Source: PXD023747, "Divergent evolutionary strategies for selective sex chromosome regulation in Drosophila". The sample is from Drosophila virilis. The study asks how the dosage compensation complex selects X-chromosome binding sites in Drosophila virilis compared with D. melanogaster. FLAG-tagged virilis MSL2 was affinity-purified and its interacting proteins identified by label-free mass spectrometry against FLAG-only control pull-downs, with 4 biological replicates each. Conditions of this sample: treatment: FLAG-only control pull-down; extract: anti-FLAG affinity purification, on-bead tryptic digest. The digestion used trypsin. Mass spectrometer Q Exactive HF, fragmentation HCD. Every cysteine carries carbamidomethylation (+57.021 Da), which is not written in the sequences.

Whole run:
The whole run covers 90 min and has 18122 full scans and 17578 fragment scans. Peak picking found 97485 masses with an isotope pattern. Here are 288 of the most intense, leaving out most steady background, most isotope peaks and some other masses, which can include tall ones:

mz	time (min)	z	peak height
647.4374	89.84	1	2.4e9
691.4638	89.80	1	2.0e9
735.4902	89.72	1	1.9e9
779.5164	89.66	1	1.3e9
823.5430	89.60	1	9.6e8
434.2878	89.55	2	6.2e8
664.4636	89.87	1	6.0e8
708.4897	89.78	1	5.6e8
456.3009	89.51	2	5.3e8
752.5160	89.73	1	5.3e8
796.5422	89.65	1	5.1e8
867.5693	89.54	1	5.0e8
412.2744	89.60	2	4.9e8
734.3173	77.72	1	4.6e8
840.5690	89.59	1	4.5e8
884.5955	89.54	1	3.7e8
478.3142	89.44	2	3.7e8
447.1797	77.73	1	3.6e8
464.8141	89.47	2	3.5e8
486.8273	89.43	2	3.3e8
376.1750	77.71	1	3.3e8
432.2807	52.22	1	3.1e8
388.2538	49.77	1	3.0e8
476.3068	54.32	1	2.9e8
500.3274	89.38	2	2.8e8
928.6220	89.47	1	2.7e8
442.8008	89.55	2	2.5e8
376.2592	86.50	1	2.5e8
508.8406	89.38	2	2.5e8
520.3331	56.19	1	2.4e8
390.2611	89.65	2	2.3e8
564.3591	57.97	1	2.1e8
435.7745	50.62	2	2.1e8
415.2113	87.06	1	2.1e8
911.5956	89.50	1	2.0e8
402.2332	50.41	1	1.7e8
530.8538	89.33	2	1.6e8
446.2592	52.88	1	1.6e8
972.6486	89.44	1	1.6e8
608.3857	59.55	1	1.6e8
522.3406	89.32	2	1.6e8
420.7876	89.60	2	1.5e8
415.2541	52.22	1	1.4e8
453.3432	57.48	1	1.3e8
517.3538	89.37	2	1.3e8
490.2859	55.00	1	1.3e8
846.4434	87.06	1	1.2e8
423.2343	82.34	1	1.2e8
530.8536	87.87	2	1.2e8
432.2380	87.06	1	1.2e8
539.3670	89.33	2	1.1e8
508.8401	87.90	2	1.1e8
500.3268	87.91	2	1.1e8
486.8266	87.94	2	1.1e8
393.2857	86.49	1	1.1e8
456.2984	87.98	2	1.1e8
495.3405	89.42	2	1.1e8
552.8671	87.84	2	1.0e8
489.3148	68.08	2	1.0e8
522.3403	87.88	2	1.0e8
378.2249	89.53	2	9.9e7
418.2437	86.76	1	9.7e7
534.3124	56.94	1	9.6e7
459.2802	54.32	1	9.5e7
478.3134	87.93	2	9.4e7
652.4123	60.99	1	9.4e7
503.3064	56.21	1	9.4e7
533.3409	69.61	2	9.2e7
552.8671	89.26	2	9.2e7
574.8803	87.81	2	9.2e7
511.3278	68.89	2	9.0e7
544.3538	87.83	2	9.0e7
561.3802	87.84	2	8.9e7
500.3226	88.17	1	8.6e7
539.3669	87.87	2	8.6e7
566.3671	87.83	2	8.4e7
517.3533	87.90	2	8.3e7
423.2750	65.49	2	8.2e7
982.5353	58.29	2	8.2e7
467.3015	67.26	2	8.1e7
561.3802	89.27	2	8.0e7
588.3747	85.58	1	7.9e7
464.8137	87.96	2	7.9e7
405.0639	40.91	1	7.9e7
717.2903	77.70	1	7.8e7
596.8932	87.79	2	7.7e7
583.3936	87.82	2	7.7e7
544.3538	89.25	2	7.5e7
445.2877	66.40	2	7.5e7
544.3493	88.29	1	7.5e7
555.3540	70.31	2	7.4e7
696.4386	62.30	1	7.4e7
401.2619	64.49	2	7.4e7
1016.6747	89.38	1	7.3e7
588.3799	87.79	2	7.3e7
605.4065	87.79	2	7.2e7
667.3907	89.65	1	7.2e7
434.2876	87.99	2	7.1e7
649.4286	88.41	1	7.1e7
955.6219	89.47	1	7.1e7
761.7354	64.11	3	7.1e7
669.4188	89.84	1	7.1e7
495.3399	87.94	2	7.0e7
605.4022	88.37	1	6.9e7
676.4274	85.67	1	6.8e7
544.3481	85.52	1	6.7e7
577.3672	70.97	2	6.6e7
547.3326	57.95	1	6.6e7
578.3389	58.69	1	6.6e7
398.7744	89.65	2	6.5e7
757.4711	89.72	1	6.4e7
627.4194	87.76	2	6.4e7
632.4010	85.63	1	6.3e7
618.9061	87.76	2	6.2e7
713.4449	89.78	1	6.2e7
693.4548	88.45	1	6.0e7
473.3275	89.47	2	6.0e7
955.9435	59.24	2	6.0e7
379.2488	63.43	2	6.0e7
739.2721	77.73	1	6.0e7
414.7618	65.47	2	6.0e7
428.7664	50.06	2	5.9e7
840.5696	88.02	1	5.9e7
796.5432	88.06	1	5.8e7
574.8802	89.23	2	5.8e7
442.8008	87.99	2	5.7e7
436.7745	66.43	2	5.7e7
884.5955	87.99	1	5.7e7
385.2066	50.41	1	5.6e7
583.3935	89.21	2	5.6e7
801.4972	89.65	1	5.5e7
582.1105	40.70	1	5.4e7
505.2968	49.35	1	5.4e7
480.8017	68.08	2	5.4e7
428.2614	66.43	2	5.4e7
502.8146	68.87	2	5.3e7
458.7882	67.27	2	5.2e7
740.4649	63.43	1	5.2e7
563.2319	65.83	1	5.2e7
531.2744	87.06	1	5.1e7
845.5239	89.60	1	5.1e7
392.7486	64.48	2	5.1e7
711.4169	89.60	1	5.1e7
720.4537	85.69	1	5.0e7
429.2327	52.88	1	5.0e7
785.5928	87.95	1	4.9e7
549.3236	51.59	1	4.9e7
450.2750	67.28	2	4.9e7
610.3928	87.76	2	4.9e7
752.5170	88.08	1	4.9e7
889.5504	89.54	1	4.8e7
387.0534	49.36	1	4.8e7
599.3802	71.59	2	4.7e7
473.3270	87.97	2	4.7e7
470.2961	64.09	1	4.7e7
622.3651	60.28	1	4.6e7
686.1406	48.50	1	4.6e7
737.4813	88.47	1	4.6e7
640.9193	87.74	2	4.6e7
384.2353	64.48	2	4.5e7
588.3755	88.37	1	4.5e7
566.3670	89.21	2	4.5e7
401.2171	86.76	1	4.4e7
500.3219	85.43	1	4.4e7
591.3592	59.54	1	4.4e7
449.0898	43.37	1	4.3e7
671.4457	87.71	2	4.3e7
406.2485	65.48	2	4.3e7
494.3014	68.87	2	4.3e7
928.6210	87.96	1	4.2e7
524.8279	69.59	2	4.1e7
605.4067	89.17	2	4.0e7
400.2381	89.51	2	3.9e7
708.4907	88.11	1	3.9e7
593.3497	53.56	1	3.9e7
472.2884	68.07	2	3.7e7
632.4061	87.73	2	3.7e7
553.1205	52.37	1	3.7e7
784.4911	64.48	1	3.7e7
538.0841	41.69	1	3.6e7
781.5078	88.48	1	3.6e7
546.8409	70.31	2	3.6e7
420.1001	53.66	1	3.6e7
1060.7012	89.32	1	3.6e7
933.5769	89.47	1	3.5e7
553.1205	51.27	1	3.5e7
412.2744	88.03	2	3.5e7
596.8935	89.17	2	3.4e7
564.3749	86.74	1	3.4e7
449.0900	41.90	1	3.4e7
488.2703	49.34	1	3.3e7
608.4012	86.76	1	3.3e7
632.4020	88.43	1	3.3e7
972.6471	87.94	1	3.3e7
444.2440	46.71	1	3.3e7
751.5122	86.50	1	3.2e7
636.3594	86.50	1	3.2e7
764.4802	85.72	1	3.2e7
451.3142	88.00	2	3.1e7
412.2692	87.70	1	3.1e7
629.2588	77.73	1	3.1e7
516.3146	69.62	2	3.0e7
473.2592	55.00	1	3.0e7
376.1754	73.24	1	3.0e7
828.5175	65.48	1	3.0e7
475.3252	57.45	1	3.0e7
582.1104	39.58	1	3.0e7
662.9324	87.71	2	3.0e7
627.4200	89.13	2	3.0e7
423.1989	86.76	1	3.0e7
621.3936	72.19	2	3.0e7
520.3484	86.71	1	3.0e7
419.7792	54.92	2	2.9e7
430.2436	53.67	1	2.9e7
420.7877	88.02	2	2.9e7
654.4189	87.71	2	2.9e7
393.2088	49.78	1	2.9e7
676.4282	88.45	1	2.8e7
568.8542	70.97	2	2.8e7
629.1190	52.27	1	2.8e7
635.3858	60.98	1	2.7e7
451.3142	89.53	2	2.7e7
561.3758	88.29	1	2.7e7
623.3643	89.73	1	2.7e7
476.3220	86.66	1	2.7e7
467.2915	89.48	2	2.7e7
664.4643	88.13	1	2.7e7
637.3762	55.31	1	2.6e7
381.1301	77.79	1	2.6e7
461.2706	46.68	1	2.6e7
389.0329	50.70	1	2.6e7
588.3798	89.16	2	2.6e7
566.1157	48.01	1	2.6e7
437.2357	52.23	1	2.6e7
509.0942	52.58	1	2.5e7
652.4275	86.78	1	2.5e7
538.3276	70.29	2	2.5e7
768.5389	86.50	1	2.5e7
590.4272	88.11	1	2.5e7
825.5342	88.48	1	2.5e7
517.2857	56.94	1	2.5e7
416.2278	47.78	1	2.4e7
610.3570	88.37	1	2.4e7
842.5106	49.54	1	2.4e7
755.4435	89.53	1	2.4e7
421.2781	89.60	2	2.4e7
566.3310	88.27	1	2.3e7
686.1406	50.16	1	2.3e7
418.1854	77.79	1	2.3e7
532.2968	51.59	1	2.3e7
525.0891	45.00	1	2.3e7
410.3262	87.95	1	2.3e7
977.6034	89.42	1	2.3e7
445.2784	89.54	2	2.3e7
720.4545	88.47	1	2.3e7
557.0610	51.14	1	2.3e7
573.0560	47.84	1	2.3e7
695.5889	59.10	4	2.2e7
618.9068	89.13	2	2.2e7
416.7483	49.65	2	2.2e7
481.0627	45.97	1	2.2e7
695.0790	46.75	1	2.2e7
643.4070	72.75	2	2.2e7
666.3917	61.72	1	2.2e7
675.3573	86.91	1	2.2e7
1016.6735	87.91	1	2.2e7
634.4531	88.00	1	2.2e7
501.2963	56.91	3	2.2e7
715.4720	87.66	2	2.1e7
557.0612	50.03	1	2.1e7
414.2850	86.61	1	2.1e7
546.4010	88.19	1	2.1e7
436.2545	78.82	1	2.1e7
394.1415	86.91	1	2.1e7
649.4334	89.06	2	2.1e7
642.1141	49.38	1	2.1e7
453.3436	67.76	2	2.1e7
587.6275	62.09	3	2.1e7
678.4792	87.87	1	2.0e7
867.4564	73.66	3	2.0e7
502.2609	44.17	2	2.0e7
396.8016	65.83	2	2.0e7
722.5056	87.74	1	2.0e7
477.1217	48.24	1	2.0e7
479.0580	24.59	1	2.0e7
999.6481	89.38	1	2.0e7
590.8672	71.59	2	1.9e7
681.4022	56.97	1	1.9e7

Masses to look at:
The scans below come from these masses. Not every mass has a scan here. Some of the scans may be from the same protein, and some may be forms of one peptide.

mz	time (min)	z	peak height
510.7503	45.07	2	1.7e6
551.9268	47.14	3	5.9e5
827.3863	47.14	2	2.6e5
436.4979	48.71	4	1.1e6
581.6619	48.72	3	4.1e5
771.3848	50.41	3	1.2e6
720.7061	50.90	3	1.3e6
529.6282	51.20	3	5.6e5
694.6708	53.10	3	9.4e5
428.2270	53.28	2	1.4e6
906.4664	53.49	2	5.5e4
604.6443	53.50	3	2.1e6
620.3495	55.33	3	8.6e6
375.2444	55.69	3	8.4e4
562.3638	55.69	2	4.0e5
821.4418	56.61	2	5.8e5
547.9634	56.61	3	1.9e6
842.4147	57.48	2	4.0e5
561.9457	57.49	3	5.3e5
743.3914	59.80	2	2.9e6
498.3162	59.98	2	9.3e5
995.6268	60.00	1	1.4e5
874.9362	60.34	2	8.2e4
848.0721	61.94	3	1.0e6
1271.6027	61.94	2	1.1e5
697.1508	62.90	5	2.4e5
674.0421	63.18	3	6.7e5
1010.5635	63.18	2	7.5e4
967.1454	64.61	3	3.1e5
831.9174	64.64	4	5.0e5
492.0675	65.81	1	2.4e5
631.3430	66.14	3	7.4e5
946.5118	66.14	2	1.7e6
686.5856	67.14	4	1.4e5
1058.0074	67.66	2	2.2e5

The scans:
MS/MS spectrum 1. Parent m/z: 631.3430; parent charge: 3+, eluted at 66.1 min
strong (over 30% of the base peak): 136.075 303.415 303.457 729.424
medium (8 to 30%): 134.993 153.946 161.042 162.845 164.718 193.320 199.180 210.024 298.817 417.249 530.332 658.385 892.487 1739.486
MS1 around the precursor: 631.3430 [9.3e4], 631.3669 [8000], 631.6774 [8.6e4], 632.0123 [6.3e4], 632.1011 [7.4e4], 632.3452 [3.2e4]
Call: LLAASIGADSTYAQLLER, 90%
From: Exosome complex exonuclease RRP44 (Dvir\GJ23805, B4LXN5)
Annotated peaks: {"417.249": "y3+", "530.332": "y4+", "658.385": "y5+", "729.424": "y6+", "892.487": "y7+", "199.180": "a2+", "136.075": "Y immonium"}

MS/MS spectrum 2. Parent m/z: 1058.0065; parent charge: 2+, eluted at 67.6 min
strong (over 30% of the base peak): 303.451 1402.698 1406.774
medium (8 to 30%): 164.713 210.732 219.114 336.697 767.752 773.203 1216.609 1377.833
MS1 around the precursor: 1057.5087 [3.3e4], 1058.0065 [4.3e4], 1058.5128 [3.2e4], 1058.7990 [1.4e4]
Call: FAFSCVWEVDNQANVLSK selected as M+1, 60%; something else, 40%
From: Exosome complex exonuclease RRP44 (Dvir\GJ23805, B4LXN5), if the peptide is right
Annotated peaks: {"1216.609": "y11+", "1402.698": "y12+", "219.114": "b2+"}

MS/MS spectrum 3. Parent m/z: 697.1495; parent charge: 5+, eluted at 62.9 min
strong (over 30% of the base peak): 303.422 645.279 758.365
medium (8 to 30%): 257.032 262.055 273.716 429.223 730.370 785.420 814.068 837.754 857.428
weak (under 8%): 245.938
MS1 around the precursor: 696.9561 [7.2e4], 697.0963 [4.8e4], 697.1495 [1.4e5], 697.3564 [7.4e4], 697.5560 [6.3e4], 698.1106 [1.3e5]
Call: RMDNGALVLASPEIRFQ[+0.9840]VDSETHEPLEVEAK, 40%; RMDNGALVLASPEIRFQVDSETHEPLEVEAK selected as M+1, 20%; something else, 40%
From: Exosome complex exonuclease RRP44 (Dvir\GJ23805, B4LXN5), if the peptide is right
Annotated peaks (best match): {"645.279": "b6+", "758.365": "b7+", "857.428": "b8+", "429.223": "b8++", "730.370": "a7+"}

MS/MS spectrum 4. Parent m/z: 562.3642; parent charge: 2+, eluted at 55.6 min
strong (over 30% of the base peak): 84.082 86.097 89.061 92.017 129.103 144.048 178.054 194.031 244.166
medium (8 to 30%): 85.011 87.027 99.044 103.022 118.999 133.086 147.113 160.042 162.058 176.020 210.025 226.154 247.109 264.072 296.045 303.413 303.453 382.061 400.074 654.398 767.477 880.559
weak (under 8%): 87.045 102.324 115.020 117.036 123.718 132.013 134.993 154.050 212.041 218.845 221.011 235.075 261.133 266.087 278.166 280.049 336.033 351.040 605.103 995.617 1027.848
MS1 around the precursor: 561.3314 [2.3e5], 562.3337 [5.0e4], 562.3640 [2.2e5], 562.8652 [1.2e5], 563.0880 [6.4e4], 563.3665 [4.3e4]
Call: KNALQVLIPK, 99%
From: Exosome complex exonuclease RRP44 (Dvir\GJ23805, B4LXN5)
Annotated peaks: {"147.113": "y1+", "244.166": "y2+", "995.617": "y9+", "278.166": "b5++", "654.398": "b6+", "767.477": "b7+", "880.559": "b8+", "129.103": "y1-H2O+", "226.154": "y2-H2O+", "84.082": "K-NH3 immonium", "86.097": "L/I immonium"}

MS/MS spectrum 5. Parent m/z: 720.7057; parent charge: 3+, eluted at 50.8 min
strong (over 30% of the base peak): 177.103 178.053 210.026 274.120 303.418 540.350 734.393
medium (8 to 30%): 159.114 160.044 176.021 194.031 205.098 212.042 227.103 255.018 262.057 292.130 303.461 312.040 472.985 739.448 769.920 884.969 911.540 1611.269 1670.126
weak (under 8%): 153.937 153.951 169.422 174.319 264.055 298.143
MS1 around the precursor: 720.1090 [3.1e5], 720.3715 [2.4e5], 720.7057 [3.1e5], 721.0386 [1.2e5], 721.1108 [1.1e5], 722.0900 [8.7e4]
Call: GFSVETAPEASTAATAQPPAKK selected as M+1, 90%
From: Exosome complex exonuclease RRP44 (Dvir\GJ23805, B4LXN5)
Annotated peaks: {"540.350": "y5+", "739.448": "y7+", "911.540": "y9+", "734.393": "y15++", "769.920": "y16++", "884.969": "y18++", "205.098": "b2+", "292.130": "b3+", "274.120": "b3-H2O+", "177.103": "a2+", "298.143": "internal-APE"}

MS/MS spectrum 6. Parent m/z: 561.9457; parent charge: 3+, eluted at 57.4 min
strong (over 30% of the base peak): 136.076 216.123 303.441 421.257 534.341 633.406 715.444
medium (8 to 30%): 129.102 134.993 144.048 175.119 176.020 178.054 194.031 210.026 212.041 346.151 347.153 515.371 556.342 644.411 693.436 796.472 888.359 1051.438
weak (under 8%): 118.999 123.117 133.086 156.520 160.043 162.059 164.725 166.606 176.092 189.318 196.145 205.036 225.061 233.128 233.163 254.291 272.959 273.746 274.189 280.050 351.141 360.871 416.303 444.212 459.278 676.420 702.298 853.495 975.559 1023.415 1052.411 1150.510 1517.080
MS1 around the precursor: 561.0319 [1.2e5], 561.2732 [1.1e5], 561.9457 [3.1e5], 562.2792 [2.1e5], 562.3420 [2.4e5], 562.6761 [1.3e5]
Call: GKEEEEEGYVLFVR, 99%
From: Exosome complex exonuclease RRP44 (Dvir\GJ23805, B4LXN5)
Annotated peaks: {"175.119": "y1+", "274.189": "y2+", "421.257": "y3+", "534.341": "y4+", "633.406": "y5+", "796.472": "y6+", "853.495": "y7+", "444.212": "b4+", "702.298": "b6+", "888.359": "b8+", "136.076": "Y immonium"}

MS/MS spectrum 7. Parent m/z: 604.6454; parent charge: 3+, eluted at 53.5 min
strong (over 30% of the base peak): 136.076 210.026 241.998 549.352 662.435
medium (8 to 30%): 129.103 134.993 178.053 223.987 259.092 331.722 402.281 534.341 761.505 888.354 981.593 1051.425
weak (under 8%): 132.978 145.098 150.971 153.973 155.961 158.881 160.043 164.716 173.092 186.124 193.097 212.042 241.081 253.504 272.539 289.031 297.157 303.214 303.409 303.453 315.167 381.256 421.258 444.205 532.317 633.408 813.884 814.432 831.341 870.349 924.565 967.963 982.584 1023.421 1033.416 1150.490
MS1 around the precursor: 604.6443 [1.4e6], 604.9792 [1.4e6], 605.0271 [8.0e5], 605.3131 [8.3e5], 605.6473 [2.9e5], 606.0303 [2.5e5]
Compared with scan 6, the neutral mass is about 128.10 Da heavier. Shared peaks include that scan's b4+ and b8+. Moved by the same mass: scan 6's y1+ to 303.214 (y2+ here), y2+ to 402.281 (y3+ here), y3+ to 549.352 (y4+ here), y4+ to 662.435 (y5+ here), y5+ to 761.505 (y6+ here).
Call: GKEEEEEGYVLFVRK, 99%
From: Exosome complex exonuclease RRP44 (Dvir\GJ23805, B4LXN5)
Annotated peaks: {"303.214": "y2+", "402.281": "y3+", "549.352": "y4+", "662.435": "y5+", "331.722": "y5++", "761.505": "y6+", "381.256": "y6++", "924.565": "y7+", "981.593": "y8+", "186.124": "b2+", "315.167": "b3+", "444.205": "b4+", "831.341": "b7+", "888.354": "b8+", "1051.425": "b9+", "1150.490": "b10+", "129.103": "y1-H2O+", "297.157": "b3-H2O+", "870.349": "b8-H2O+", "1033.416": "b9-H2O+", "241.081": "internal-EE-H2O", "259.092": "internal-EE", "136.076": "Y immonium"}

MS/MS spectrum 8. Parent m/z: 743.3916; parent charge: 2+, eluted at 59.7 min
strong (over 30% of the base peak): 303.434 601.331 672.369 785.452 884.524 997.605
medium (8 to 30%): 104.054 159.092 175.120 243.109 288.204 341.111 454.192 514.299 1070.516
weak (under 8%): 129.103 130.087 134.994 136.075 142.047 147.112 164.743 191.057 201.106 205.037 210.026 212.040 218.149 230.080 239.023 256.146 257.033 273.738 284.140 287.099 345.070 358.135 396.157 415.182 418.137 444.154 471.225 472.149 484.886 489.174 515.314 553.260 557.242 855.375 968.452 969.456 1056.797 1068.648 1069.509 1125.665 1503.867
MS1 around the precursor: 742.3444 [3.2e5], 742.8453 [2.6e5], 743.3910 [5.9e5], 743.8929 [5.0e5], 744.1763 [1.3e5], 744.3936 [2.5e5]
Call: MDNGALVLASPEIR, 99%
From: Exosome complex exonuclease RRP44 (Dvir\GJ23805, B4LXN5)
Annotated peaks: {"175.120": "y1+", "288.204": "y2+", "514.299": "y4+", "601.331": "y5+", "672.369": "y6+", "785.452": "y7+", "884.524": "y8+", "997.605": "y9+", "1068.648": "y10+", "1125.665": "y11+", "418.137": "b4+", "489.174": "b5+", "472.149": "b5-NH3+", "230.080": "internal-DN", "243.109": "internal-NGA", "287.099": "internal-DNG", "358.135": "internal-DNGA", "104.054": "M immonium"}

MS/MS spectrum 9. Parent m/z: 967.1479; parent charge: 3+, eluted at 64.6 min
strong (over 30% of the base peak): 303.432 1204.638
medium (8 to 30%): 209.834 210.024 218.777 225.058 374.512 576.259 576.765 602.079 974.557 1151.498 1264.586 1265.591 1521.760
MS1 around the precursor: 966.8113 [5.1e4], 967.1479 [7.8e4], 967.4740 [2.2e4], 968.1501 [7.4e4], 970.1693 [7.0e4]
Call: RAMTYEEAQALIDDSTETGEIAKSLR selected as M+1, 60%; something else, 40%
From: Exosome complex exonuclease RRP44 (Dvir\GJ23805, B4LXN5), if the peptide is right
Annotated peaks: {"974.557": "y9+", "1204.638": "y11+", "1521.760": "y14+", "1151.498": "b10+", "576.259": "b10++", "1264.586": "b11+", "576.765": "b10++ M+1", "1265.591": "b11+ M+1"}

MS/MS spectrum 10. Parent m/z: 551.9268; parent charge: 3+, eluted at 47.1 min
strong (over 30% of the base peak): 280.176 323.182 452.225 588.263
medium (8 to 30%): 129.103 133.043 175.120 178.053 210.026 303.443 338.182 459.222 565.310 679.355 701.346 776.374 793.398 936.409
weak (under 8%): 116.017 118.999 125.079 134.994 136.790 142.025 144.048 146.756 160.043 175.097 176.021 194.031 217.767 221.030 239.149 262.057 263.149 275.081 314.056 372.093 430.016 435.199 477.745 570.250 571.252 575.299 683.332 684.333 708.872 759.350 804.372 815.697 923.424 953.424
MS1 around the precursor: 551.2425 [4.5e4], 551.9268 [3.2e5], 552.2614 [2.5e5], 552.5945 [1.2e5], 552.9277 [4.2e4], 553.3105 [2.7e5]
Call: KSNEELCNNLNYR, 99%
From: Exosome complex exonuclease RRP44 (Dvir\GJ23805, B4LXN5)
Annotated peaks: {"175.120": "y1+", "338.182": "y2+", "452.225": "y3+", "565.310": "y4+", "679.355": "y5+", "793.398": "y6+", "953.424": "y7+", "459.222": "b4+", "588.263": "b5+", "701.346": "b6+", "435.199": "y3-NH3+", "776.374": "y6-NH3+", "936.409": "y7-NH3+", "570.250": "b5-H2O+", "683.332": "b6-H2O+", "275.081": "internal-CN", "133.043": "C(cam) immonium"}

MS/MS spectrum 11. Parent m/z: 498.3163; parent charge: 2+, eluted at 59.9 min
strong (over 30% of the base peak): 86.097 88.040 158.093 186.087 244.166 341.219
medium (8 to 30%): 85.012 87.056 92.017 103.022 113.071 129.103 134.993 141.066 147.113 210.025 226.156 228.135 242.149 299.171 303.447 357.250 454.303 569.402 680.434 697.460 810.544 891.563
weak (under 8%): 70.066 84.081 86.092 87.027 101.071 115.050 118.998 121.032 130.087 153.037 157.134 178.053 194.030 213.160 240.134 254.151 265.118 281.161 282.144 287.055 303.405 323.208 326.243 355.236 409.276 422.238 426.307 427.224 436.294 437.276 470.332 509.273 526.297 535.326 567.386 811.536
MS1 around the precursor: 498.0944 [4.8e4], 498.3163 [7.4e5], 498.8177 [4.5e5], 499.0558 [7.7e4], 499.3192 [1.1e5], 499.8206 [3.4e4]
Against scan 4, the neutral mass is about 128.10 Da lighter. Shared peaks include scan 4's y1+ and y2+. Moved by the same mass: that scan's b6+ to 526.297 (b5+ here).
Call: NALQVLIPK, 99%
From: Exosome complex exonuclease RRP44 (Dvir\GJ23805, B4LXN5)
Annotated peaks: {"147.113": "y1+", "244.166": "y2+", "357.250": "y3+", "470.332": "y4+", "569.402": "y5+", "697.460": "y6+", "810.544": "y7+", "186.087": "b2+", "299.171": "b3+", "526.297": "b5+", "129.103": "y1-H2O+", "130.087": "y1-NH3+", "226.156": "y2-H2O+", "680.434": "y6-NH3+", "281.161": "b3-H2O+", "282.144": "b3-NH3+", "509.273": "b5-NH3+", "87.056": "a1+", "158.093": "a2+", "213.160": "internal-VL", "228.135": "internal-QV", "242.149": "internal-LQ", "326.243": "internal-VLI", "341.219": "internal-LQV", "454.303": "internal-LQVL", "70.066": "P immonium", "84.081": "K-NH3 immonium", "86.097": "L/I immonium", "101.071": "Q immonium"}

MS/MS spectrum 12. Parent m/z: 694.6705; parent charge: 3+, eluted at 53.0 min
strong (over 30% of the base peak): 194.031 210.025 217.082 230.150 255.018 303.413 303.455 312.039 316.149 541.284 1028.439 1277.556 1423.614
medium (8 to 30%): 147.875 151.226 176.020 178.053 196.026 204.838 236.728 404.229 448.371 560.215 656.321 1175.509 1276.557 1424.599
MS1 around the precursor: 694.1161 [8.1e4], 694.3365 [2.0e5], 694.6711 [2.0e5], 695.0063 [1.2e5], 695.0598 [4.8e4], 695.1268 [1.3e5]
Call: TKSEVIFTFNEEDHTQR selected as M+1, 99%
From: Exosome complex exonuclease RRP44 (Dvir\GJ23805, B4LXN5)
Annotated peaks: {"404.229": "y3+", "541.284": "y4+", "1028.439": "y8+", "1175.509": "y9+", "1276.557": "y10+", "1423.614": "y11+", "230.150": "b2+", "316.149": "internal-SEV", "1277.556": "y10+ M+1"}

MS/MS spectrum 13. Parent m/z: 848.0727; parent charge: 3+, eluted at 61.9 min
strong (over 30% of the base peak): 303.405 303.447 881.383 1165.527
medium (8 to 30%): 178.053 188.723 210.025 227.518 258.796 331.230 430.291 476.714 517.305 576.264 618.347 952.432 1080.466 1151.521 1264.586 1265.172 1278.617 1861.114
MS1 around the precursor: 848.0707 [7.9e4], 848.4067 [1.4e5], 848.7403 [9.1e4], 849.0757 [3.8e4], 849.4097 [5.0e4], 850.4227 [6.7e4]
Call: RAMTYEEAQALIDDSTETGEIAK, 90%
From: Exosome complex exonuclease RRP44 (Dvir\GJ23805, B4LXN5)
Annotated peaks: {"331.230": "y3+", "517.305": "y5+", "618.347": "y6+", "1165.527": "y11+", "1278.617": "y12+", "881.383": "b7+", "952.432": "b8+", "476.714": "b8++", "1080.466": "b9+", "1151.521": "b10+", "576.264": "b10++", "1264.586": "b11+"}

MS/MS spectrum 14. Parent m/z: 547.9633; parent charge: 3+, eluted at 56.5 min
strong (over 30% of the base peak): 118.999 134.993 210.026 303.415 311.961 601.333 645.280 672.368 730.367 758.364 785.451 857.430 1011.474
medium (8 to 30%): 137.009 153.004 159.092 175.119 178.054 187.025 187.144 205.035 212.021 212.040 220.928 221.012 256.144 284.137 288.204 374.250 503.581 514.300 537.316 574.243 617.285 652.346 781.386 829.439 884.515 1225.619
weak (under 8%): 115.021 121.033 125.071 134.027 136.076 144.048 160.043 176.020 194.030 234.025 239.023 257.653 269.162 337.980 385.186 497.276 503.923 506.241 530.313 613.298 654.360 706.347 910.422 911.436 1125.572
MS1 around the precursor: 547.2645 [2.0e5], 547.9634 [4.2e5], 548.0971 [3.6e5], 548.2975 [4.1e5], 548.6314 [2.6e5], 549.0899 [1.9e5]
Against scan 8, this peptide measures about 156.10 Da heavier. Recurring here: that scan's y1+, y2+, y4+, y5+, y6+, y7+ and y8+. Shifted by that mass: scan 8's b4+ to 574.243 (b5+ here), b5+ to 645.280 (b6+ here).
Call: RMDNGALVLASPEIR, 99%
From: Exosome complex exonuclease RRP44 (Dvir\GJ23805, B4LXN5)
Annotated peaks: {"175.119": "y1+", "288.204": "y2+", "514.300": "y4+", "257.653": "y4++", "601.333": "y5+", "672.368": "y6+", "785.451": "y7+", "884.515": "y8+", "574.243": "b5+", "645.280": "b6+", "758.364": "b7+", "857.430": "b8+", "497.276": "y4-NH3+", "654.360": "y6-H2O+", "617.285": "a6+", "730.367": "a7+", "829.439": "a8+"}

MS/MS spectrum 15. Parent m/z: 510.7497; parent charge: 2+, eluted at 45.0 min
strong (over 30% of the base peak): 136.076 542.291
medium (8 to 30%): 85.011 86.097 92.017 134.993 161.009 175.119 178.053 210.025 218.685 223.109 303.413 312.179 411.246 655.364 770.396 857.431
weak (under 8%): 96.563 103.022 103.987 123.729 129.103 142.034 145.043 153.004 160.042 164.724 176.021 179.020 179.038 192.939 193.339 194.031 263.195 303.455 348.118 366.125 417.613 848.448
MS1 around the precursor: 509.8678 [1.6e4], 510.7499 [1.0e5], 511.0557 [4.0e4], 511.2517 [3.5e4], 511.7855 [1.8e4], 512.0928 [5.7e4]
Call: YSDIMVHR, 99%
From: Exosome complex exonuclease RRP44 (Dvir\GJ23805, B4LXN5)
Annotated peaks: {"175.119": "y1+", "312.179": "y2+", "411.246": "y3+", "542.291": "y4+", "655.364": "y5+", "770.396": "y6+", "857.431": "y7+", "366.125": "b3+", "348.118": "b3-H2O+", "223.109": "a2+", "86.097": "L/I immonium", "136.076": "Y immonium"}

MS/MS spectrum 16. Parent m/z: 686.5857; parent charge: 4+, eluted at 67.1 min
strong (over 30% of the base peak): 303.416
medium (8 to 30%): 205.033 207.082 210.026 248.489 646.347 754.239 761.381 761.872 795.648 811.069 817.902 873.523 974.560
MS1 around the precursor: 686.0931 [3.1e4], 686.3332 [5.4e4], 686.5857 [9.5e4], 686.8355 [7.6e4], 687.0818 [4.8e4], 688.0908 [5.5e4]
Call: AMTYEEAQALIDDSTETGEIAKSLR selected as M+1, 60%; something else, 40%
From: Exosome complex exonuclease RRP44 (Dvir\GJ23805, B4LXN5), if the peptide is right
Annotated peaks: {"873.523": "y8+", "974.560": "y9+", "646.347": "y12++", "761.381": "y14++", "817.902": "y15++"}

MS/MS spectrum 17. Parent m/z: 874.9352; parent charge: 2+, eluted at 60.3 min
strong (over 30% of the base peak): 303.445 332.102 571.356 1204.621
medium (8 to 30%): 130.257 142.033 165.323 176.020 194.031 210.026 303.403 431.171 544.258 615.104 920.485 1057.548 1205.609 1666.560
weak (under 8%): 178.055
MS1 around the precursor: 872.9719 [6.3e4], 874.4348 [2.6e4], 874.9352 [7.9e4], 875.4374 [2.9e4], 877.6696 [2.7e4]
Call: CGNVIFHSFDPVTVR selected as M+1, 90%
From: Exosome complex exonuclease RRP44 (Dvir\GJ23805, B4LXN5)
Annotated peaks: {"571.356": "y5+", "920.485": "y8+", "1057.548": "y9+", "1204.621": "y10+", "332.102": "b3+", "431.171": "b4+", "544.258": "b5+"}

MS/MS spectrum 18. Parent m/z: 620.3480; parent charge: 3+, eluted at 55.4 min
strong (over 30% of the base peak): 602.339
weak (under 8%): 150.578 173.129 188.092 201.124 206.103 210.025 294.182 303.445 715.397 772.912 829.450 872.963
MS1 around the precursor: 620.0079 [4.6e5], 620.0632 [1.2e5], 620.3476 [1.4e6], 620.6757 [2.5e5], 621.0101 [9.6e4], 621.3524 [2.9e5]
Call: LSLDSSNVQHEKLIFK selected as M+1, 90%
From: Exosome complex exonuclease RRP44 (Dvir\GJ23805, B4LXN5)
Annotated peaks: {"294.182": "y2+", "715.397": "y12++", "772.912": "y13++", "829.450": "y14++", "872.963": "y15++", "201.124": "b2+", "173.129": "a2+"}

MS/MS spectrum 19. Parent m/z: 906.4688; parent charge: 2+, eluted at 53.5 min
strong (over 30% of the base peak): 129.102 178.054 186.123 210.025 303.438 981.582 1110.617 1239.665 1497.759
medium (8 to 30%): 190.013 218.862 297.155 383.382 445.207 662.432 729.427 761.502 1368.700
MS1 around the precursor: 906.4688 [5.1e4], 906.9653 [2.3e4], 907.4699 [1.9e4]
Same neutral mass as scan 7, in a different charge state and at about the same time. The peaks in common include that scan's b2+, y5+, y6+ and y8+.
Call: GKEEEEEGYVLFVRK, 90%
From: Exosome complex exonuclease RRP44 (Dvir\GJ23805, B4LXN5)
Annotated peaks: {"662.432": "y5+", "761.502": "y6+", "981.582": "y8+", "1110.617": "y9+", "1239.665": "y10+", "1368.700": "y11+", "1497.759": "y12+", "186.123": "b2+", "129.102": "y1-H2O+", "297.155": "b3-H2O+"}

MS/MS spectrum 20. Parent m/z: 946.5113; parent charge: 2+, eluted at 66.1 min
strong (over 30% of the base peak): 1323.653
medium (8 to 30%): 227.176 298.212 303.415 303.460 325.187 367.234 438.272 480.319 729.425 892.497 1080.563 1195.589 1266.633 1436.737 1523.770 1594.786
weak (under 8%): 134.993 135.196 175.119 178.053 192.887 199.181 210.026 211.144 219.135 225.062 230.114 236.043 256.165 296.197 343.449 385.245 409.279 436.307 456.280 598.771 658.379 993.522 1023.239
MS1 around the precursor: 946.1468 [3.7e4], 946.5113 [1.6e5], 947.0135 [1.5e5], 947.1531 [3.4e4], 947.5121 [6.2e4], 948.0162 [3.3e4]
Same neutral mass as scan 1, at another charge and at about the same time. Recurring here: that scan's y5+, y6+ and y7+.
Call: LLAASIGADSTYAQLLER, 99%
From: Exosome complex exonuclease RRP44 (Dvir\GJ23805, B4LXN5)
Annotated peaks: {"175.119": "y1+", "658.379": "y5+", "729.425": "y6+", "892.497": "y7+", "993.522": "y8+", "1080.563": "y9+", "1195.589": "y10+", "1266.633": "y11+", "1323.653": "y12+", "1436.737": "y13+", "1523.770": "y14+", "1594.786": "y15+", "227.176": "b2+", "298.212": "b3+", "456.280": "b5+", "438.272": "b5-H2O+", "199.181": "a2+", "230.114": "internal-AAS", "256.165": "internal-LAA"}

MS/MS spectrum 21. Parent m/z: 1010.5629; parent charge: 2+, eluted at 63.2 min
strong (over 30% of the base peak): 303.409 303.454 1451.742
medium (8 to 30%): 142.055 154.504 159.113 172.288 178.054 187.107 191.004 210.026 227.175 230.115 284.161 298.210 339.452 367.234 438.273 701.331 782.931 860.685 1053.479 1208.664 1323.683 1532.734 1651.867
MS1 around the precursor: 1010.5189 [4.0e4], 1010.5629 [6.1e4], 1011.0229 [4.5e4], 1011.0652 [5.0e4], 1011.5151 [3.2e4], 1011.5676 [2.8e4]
Relative to scan 20, the neutral mass is about 128.10 Da heavier. The peaks in common include scan 20's b2+ and b3+. Shifted by that mass: that scan's y9+ to 1208.664 (y10+ here), y10+ to 1323.683 (y11+ here), y12+ to 1451.742 (y13+ here), y14+ to 1651.867 (y15+ here).
Call: LLAASIGADSTYAQLLERK, 90%
From: Exosome complex exonuclease RRP44 (Dvir\GJ23805, B4LXN5)
Annotated peaks: {"1208.664": "y10+", "1323.683": "y11+", "1451.742": "y13+", "782.931": "y14++", "1651.867": "y15+", "227.175": "b2+", "298.210": "b3+", "438.273": "b5-H2O+", "230.115": "internal-AAS"}

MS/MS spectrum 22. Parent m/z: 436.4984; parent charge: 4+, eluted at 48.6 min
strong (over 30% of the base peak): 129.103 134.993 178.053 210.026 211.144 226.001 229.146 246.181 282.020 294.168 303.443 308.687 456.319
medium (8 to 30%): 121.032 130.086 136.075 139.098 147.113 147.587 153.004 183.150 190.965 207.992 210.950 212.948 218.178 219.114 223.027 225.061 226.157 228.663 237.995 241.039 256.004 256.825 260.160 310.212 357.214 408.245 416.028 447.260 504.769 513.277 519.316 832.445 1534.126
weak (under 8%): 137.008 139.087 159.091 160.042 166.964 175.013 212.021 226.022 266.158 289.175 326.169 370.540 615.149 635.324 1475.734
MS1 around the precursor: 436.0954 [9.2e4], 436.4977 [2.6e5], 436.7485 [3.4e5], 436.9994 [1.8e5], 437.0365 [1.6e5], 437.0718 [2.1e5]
Call: RHPKPPPTNFDPLVK, 99%
From: Exosome complex exonuclease RRP44 (Dvir\GJ23805, B4LXN5)
Annotated peaks: {"147.113": "y1+", "246.181": "y2+", "456.319": "y4+", "228.663": "y4++", "832.445": "y7+", "294.168": "b2+", "147.587": "b2++", "519.316": "b4+", "260.160": "b4++", "308.687": "b5++", "357.214": "b6++", "129.103": "y1-H2O+", "130.086": "y1-NH3+", "447.260": "b8-H2O++", "504.769": "b9-NH3++", "635.324": "b11-H2O++", "310.212": "internal-PLV", "326.169": "internal-DPL"}

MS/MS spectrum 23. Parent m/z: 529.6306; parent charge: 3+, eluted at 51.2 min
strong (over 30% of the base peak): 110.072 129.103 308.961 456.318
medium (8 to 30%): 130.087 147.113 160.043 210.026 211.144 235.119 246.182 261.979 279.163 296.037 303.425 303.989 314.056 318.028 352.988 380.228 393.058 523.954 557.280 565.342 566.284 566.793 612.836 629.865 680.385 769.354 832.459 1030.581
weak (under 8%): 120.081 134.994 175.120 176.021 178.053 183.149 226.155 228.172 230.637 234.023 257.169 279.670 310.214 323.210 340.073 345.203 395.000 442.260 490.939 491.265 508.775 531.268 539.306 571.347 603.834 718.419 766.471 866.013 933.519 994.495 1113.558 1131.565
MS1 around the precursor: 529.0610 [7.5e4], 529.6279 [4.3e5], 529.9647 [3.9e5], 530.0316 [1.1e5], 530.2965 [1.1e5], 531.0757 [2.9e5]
Compared with scan 22, this peptide measures about 156.09 Da lighter. Shared peaks include scan 22's y1+, y2+, y4+ and y7+. Moved by the same mass, divided by the ion's charge: that scan's b5++ to 230.637 (b4++ here), b6++ to 279.163 (b5++ here).
Call: HPKPPPTNFDPLVK, 99%
From: Exosome complex exonuclease RRP44 (Dvir\GJ23805, B4LXN5)
Annotated peaks: {"147.113": "y1+", "246.182": "y2+", "456.318": "y4+", "571.347": "y5+", "718.419": "y6+", "832.459": "y7+", "933.519": "y8+", "612.836": "y11++", "235.119": "b2+", "230.637": "b4++", "279.163": "b5++", "508.775": "b9++", "1131.565": "b10+", "566.284": "b10++", "129.103": "y1-H2O+", "130.087": "y1-NH3+", "228.172": "y2-H2O+", "603.834": "y11-H2O++", "345.203": "b3-H2O+", "442.260": "b4-H2O+", "539.306": "b5-H2O+", "1113.558": "b10-H2O+", "557.280": "b10-H2O++", "523.954": "p-NH3+++", "183.149": "internal-PL-CO", "211.144": "internal-PL", "226.155": "internal-PK", "310.214": "internal-PLV", "323.210": "internal-PKP", "110.072": "H immonium", "120.081": "F immonium"}

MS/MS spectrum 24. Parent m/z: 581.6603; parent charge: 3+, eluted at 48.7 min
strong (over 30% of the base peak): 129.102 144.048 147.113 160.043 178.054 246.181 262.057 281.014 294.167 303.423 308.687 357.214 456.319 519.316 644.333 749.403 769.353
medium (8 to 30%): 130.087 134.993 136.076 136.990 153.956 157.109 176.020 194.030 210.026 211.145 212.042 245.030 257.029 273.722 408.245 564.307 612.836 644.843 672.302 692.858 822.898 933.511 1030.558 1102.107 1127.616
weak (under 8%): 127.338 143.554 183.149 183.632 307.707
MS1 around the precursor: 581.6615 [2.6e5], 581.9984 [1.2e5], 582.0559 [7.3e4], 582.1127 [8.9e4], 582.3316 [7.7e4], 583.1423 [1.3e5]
Same neutral mass as scan 22, at another charge and at about the same time. Recurring here: that scan's b2+, b4+, b5++, b6++, y1+, y2+ and y4+.
Call: RHPKPPPTNFDPLVK, 99%
From: Exosome complex exonuclease RRP44 (Dvir\GJ23805, B4LXN5)
Annotated peaks: {"147.113": "y1+", "246.181": "y2+", "456.319": "y4+", "933.511": "y8+", "1030.558": "y9+", "1127.616": "y10+", "564.307": "y10++", "612.836": "y11++", "294.167": "b2+", "519.316": "b4+", "308.687": "b5++", "357.214": "b6++", "644.333": "b11++", "692.858": "b12++", "749.403": "b13++", "129.102": "y1-H2O+", "130.087": "y1-NH3+", "183.149": "internal-PL-CO", "211.145": "internal-PL", "672.302": "internal-PPTNFD"}

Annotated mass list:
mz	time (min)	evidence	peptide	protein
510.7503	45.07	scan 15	YSDIMVHR	Exosome complex exonuclease RRP44 (B4LXN5)
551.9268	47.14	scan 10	KSNEELCNNLNYR	Exosome complex exonuclease RRP44 (B4LXN5)
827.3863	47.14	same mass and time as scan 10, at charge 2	KSNEELCNNLNYR	Exosome complex exonuclease RRP44 (B4LXN5)
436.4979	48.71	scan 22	RHPKPPPTNFDPLVK	Exosome complex exonuclease RRP44 (B4LXN5)
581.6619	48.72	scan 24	RHPKPPPTNFDPLVK	Exosome complex exonuclease RRP44 (B4LXN5)
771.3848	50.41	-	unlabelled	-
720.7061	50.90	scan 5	GFSVETAPEASTAATAQPPAKK selected as M+1	Exosome complex exonuclease RRP44 (B4LXN5)
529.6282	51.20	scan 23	HPKPPPTNFDPLVK	Exosome complex exonuclease RRP44 (B4LXN5)
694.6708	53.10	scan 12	TKSEVIFTFNEEDHTQR selected as M+1	Exosome complex exonuclease RRP44 (B4LXN5)
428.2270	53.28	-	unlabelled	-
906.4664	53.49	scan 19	GKEEEEEGYVLFVRK	Exosome complex exonuclease RRP44 (B4LXN5)
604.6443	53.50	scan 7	GKEEEEEGYVLFVRK	Exosome complex exonuclease RRP44 (B4LXN5)
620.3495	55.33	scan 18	LSLDSSNVQHEKLIFK selected as M+1	Exosome complex exonuclease RRP44 (B4LXN5)
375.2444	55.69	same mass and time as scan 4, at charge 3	KNALQVLIPK	Exosome complex exonuclease RRP44 (B4LXN5)
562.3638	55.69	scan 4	KNALQVLIPK	Exosome complex exonuclease RRP44 (B4LXN5)
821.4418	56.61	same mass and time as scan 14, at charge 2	RMDNGALVLASPEIR	Exosome complex exonuclease RRP44 (B4LXN5)
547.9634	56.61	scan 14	RMDNGALVLASPEIR	Exosome complex exonuclease RRP44 (B4LXN5)
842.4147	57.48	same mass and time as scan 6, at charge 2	GKEEEEEGYVLFVR	Exosome complex exonuclease RRP44 (B4LXN5)
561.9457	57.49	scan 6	GKEEEEEGYVLFVR	Exosome complex exonuclease RRP44 (B4LXN5)
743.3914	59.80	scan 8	MDNGALVLASPEIR	Exosome complex exonuclease RRP44 (B4LXN5)
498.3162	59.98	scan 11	NALQVLIPK	Exosome complex exonuclease RRP44 (B4LXN5)
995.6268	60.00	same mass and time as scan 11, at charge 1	NALQVLIPK	Exosome complex exonuclease RRP44 (B4LXN5)
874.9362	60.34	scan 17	CGNVIFHSFDPVTVR selected as M+1	Exosome complex exonuclease RRP44 (B4LXN5)
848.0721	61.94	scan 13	RAMTYEEAQALIDDSTETGEIAK	Exosome complex exonuclease RRP44 (B4LXN5)
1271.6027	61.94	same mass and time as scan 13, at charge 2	RAMTYEEAQALIDDSTETGEIAK	Exosome complex exonuclease RRP44 (B4LXN5)
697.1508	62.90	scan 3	RMDNGALVLASPEIRFQ[+0.9840]VDSETHEPLEVEAK (only a guess)	Exosome complex exonuclease RRP44 (B4LXN5), if the peptide is right
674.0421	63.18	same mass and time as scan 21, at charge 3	LLAASIGADSTYAQLLERK	Exosome complex exonuclease RRP44 (B4LXN5)
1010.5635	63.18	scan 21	LLAASIGADSTYAQLLERK	Exosome complex exonuclease RRP44 (B4LXN5)
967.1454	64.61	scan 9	RAMTYEEAQALIDDSTETGEIAKSLR selected as M+1 (uncertain)	Exosome complex exonuclease RRP44 (B4LXN5), if the peptide is right
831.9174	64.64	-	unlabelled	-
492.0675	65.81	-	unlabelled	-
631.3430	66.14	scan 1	LLAASIGADSTYAQLLER	Exosome complex exonuclease RRP44 (B4LXN5)
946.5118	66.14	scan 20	LLAASIGADSTYAQLLER	Exosome complex exonuclease RRP44 (B4LXN5)
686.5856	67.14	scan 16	AMTYEEAQALIDDSTETGEIAKSLR selected as M+1 (uncertain)	Exosome complex exonuclease RRP44 (B4LXN5), if the peptide is right
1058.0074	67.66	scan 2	FAFSCVWEVDNQANVLSK selected as M+1 (uncertain)	Exosome complex exonuclease RRP44 (B4LXN5), if the peptide is right

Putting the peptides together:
- Scans 1, 4, 5, 6, 7, 8, 10, 11, 12, 13, 14, 15, 17, 18, 19, 20, 21, 22, 23 and 24: 17 peptides of Exosome complex exonuclease RRP44 (Dvir\GJ23805, B4LXN5). These scans cover residues 592-614, 630-644, 696-710, 790-828, 850-873, 895-942 and 950-971 of its 979 residues. Scans 2, 3, 9 and 16 may belong here too.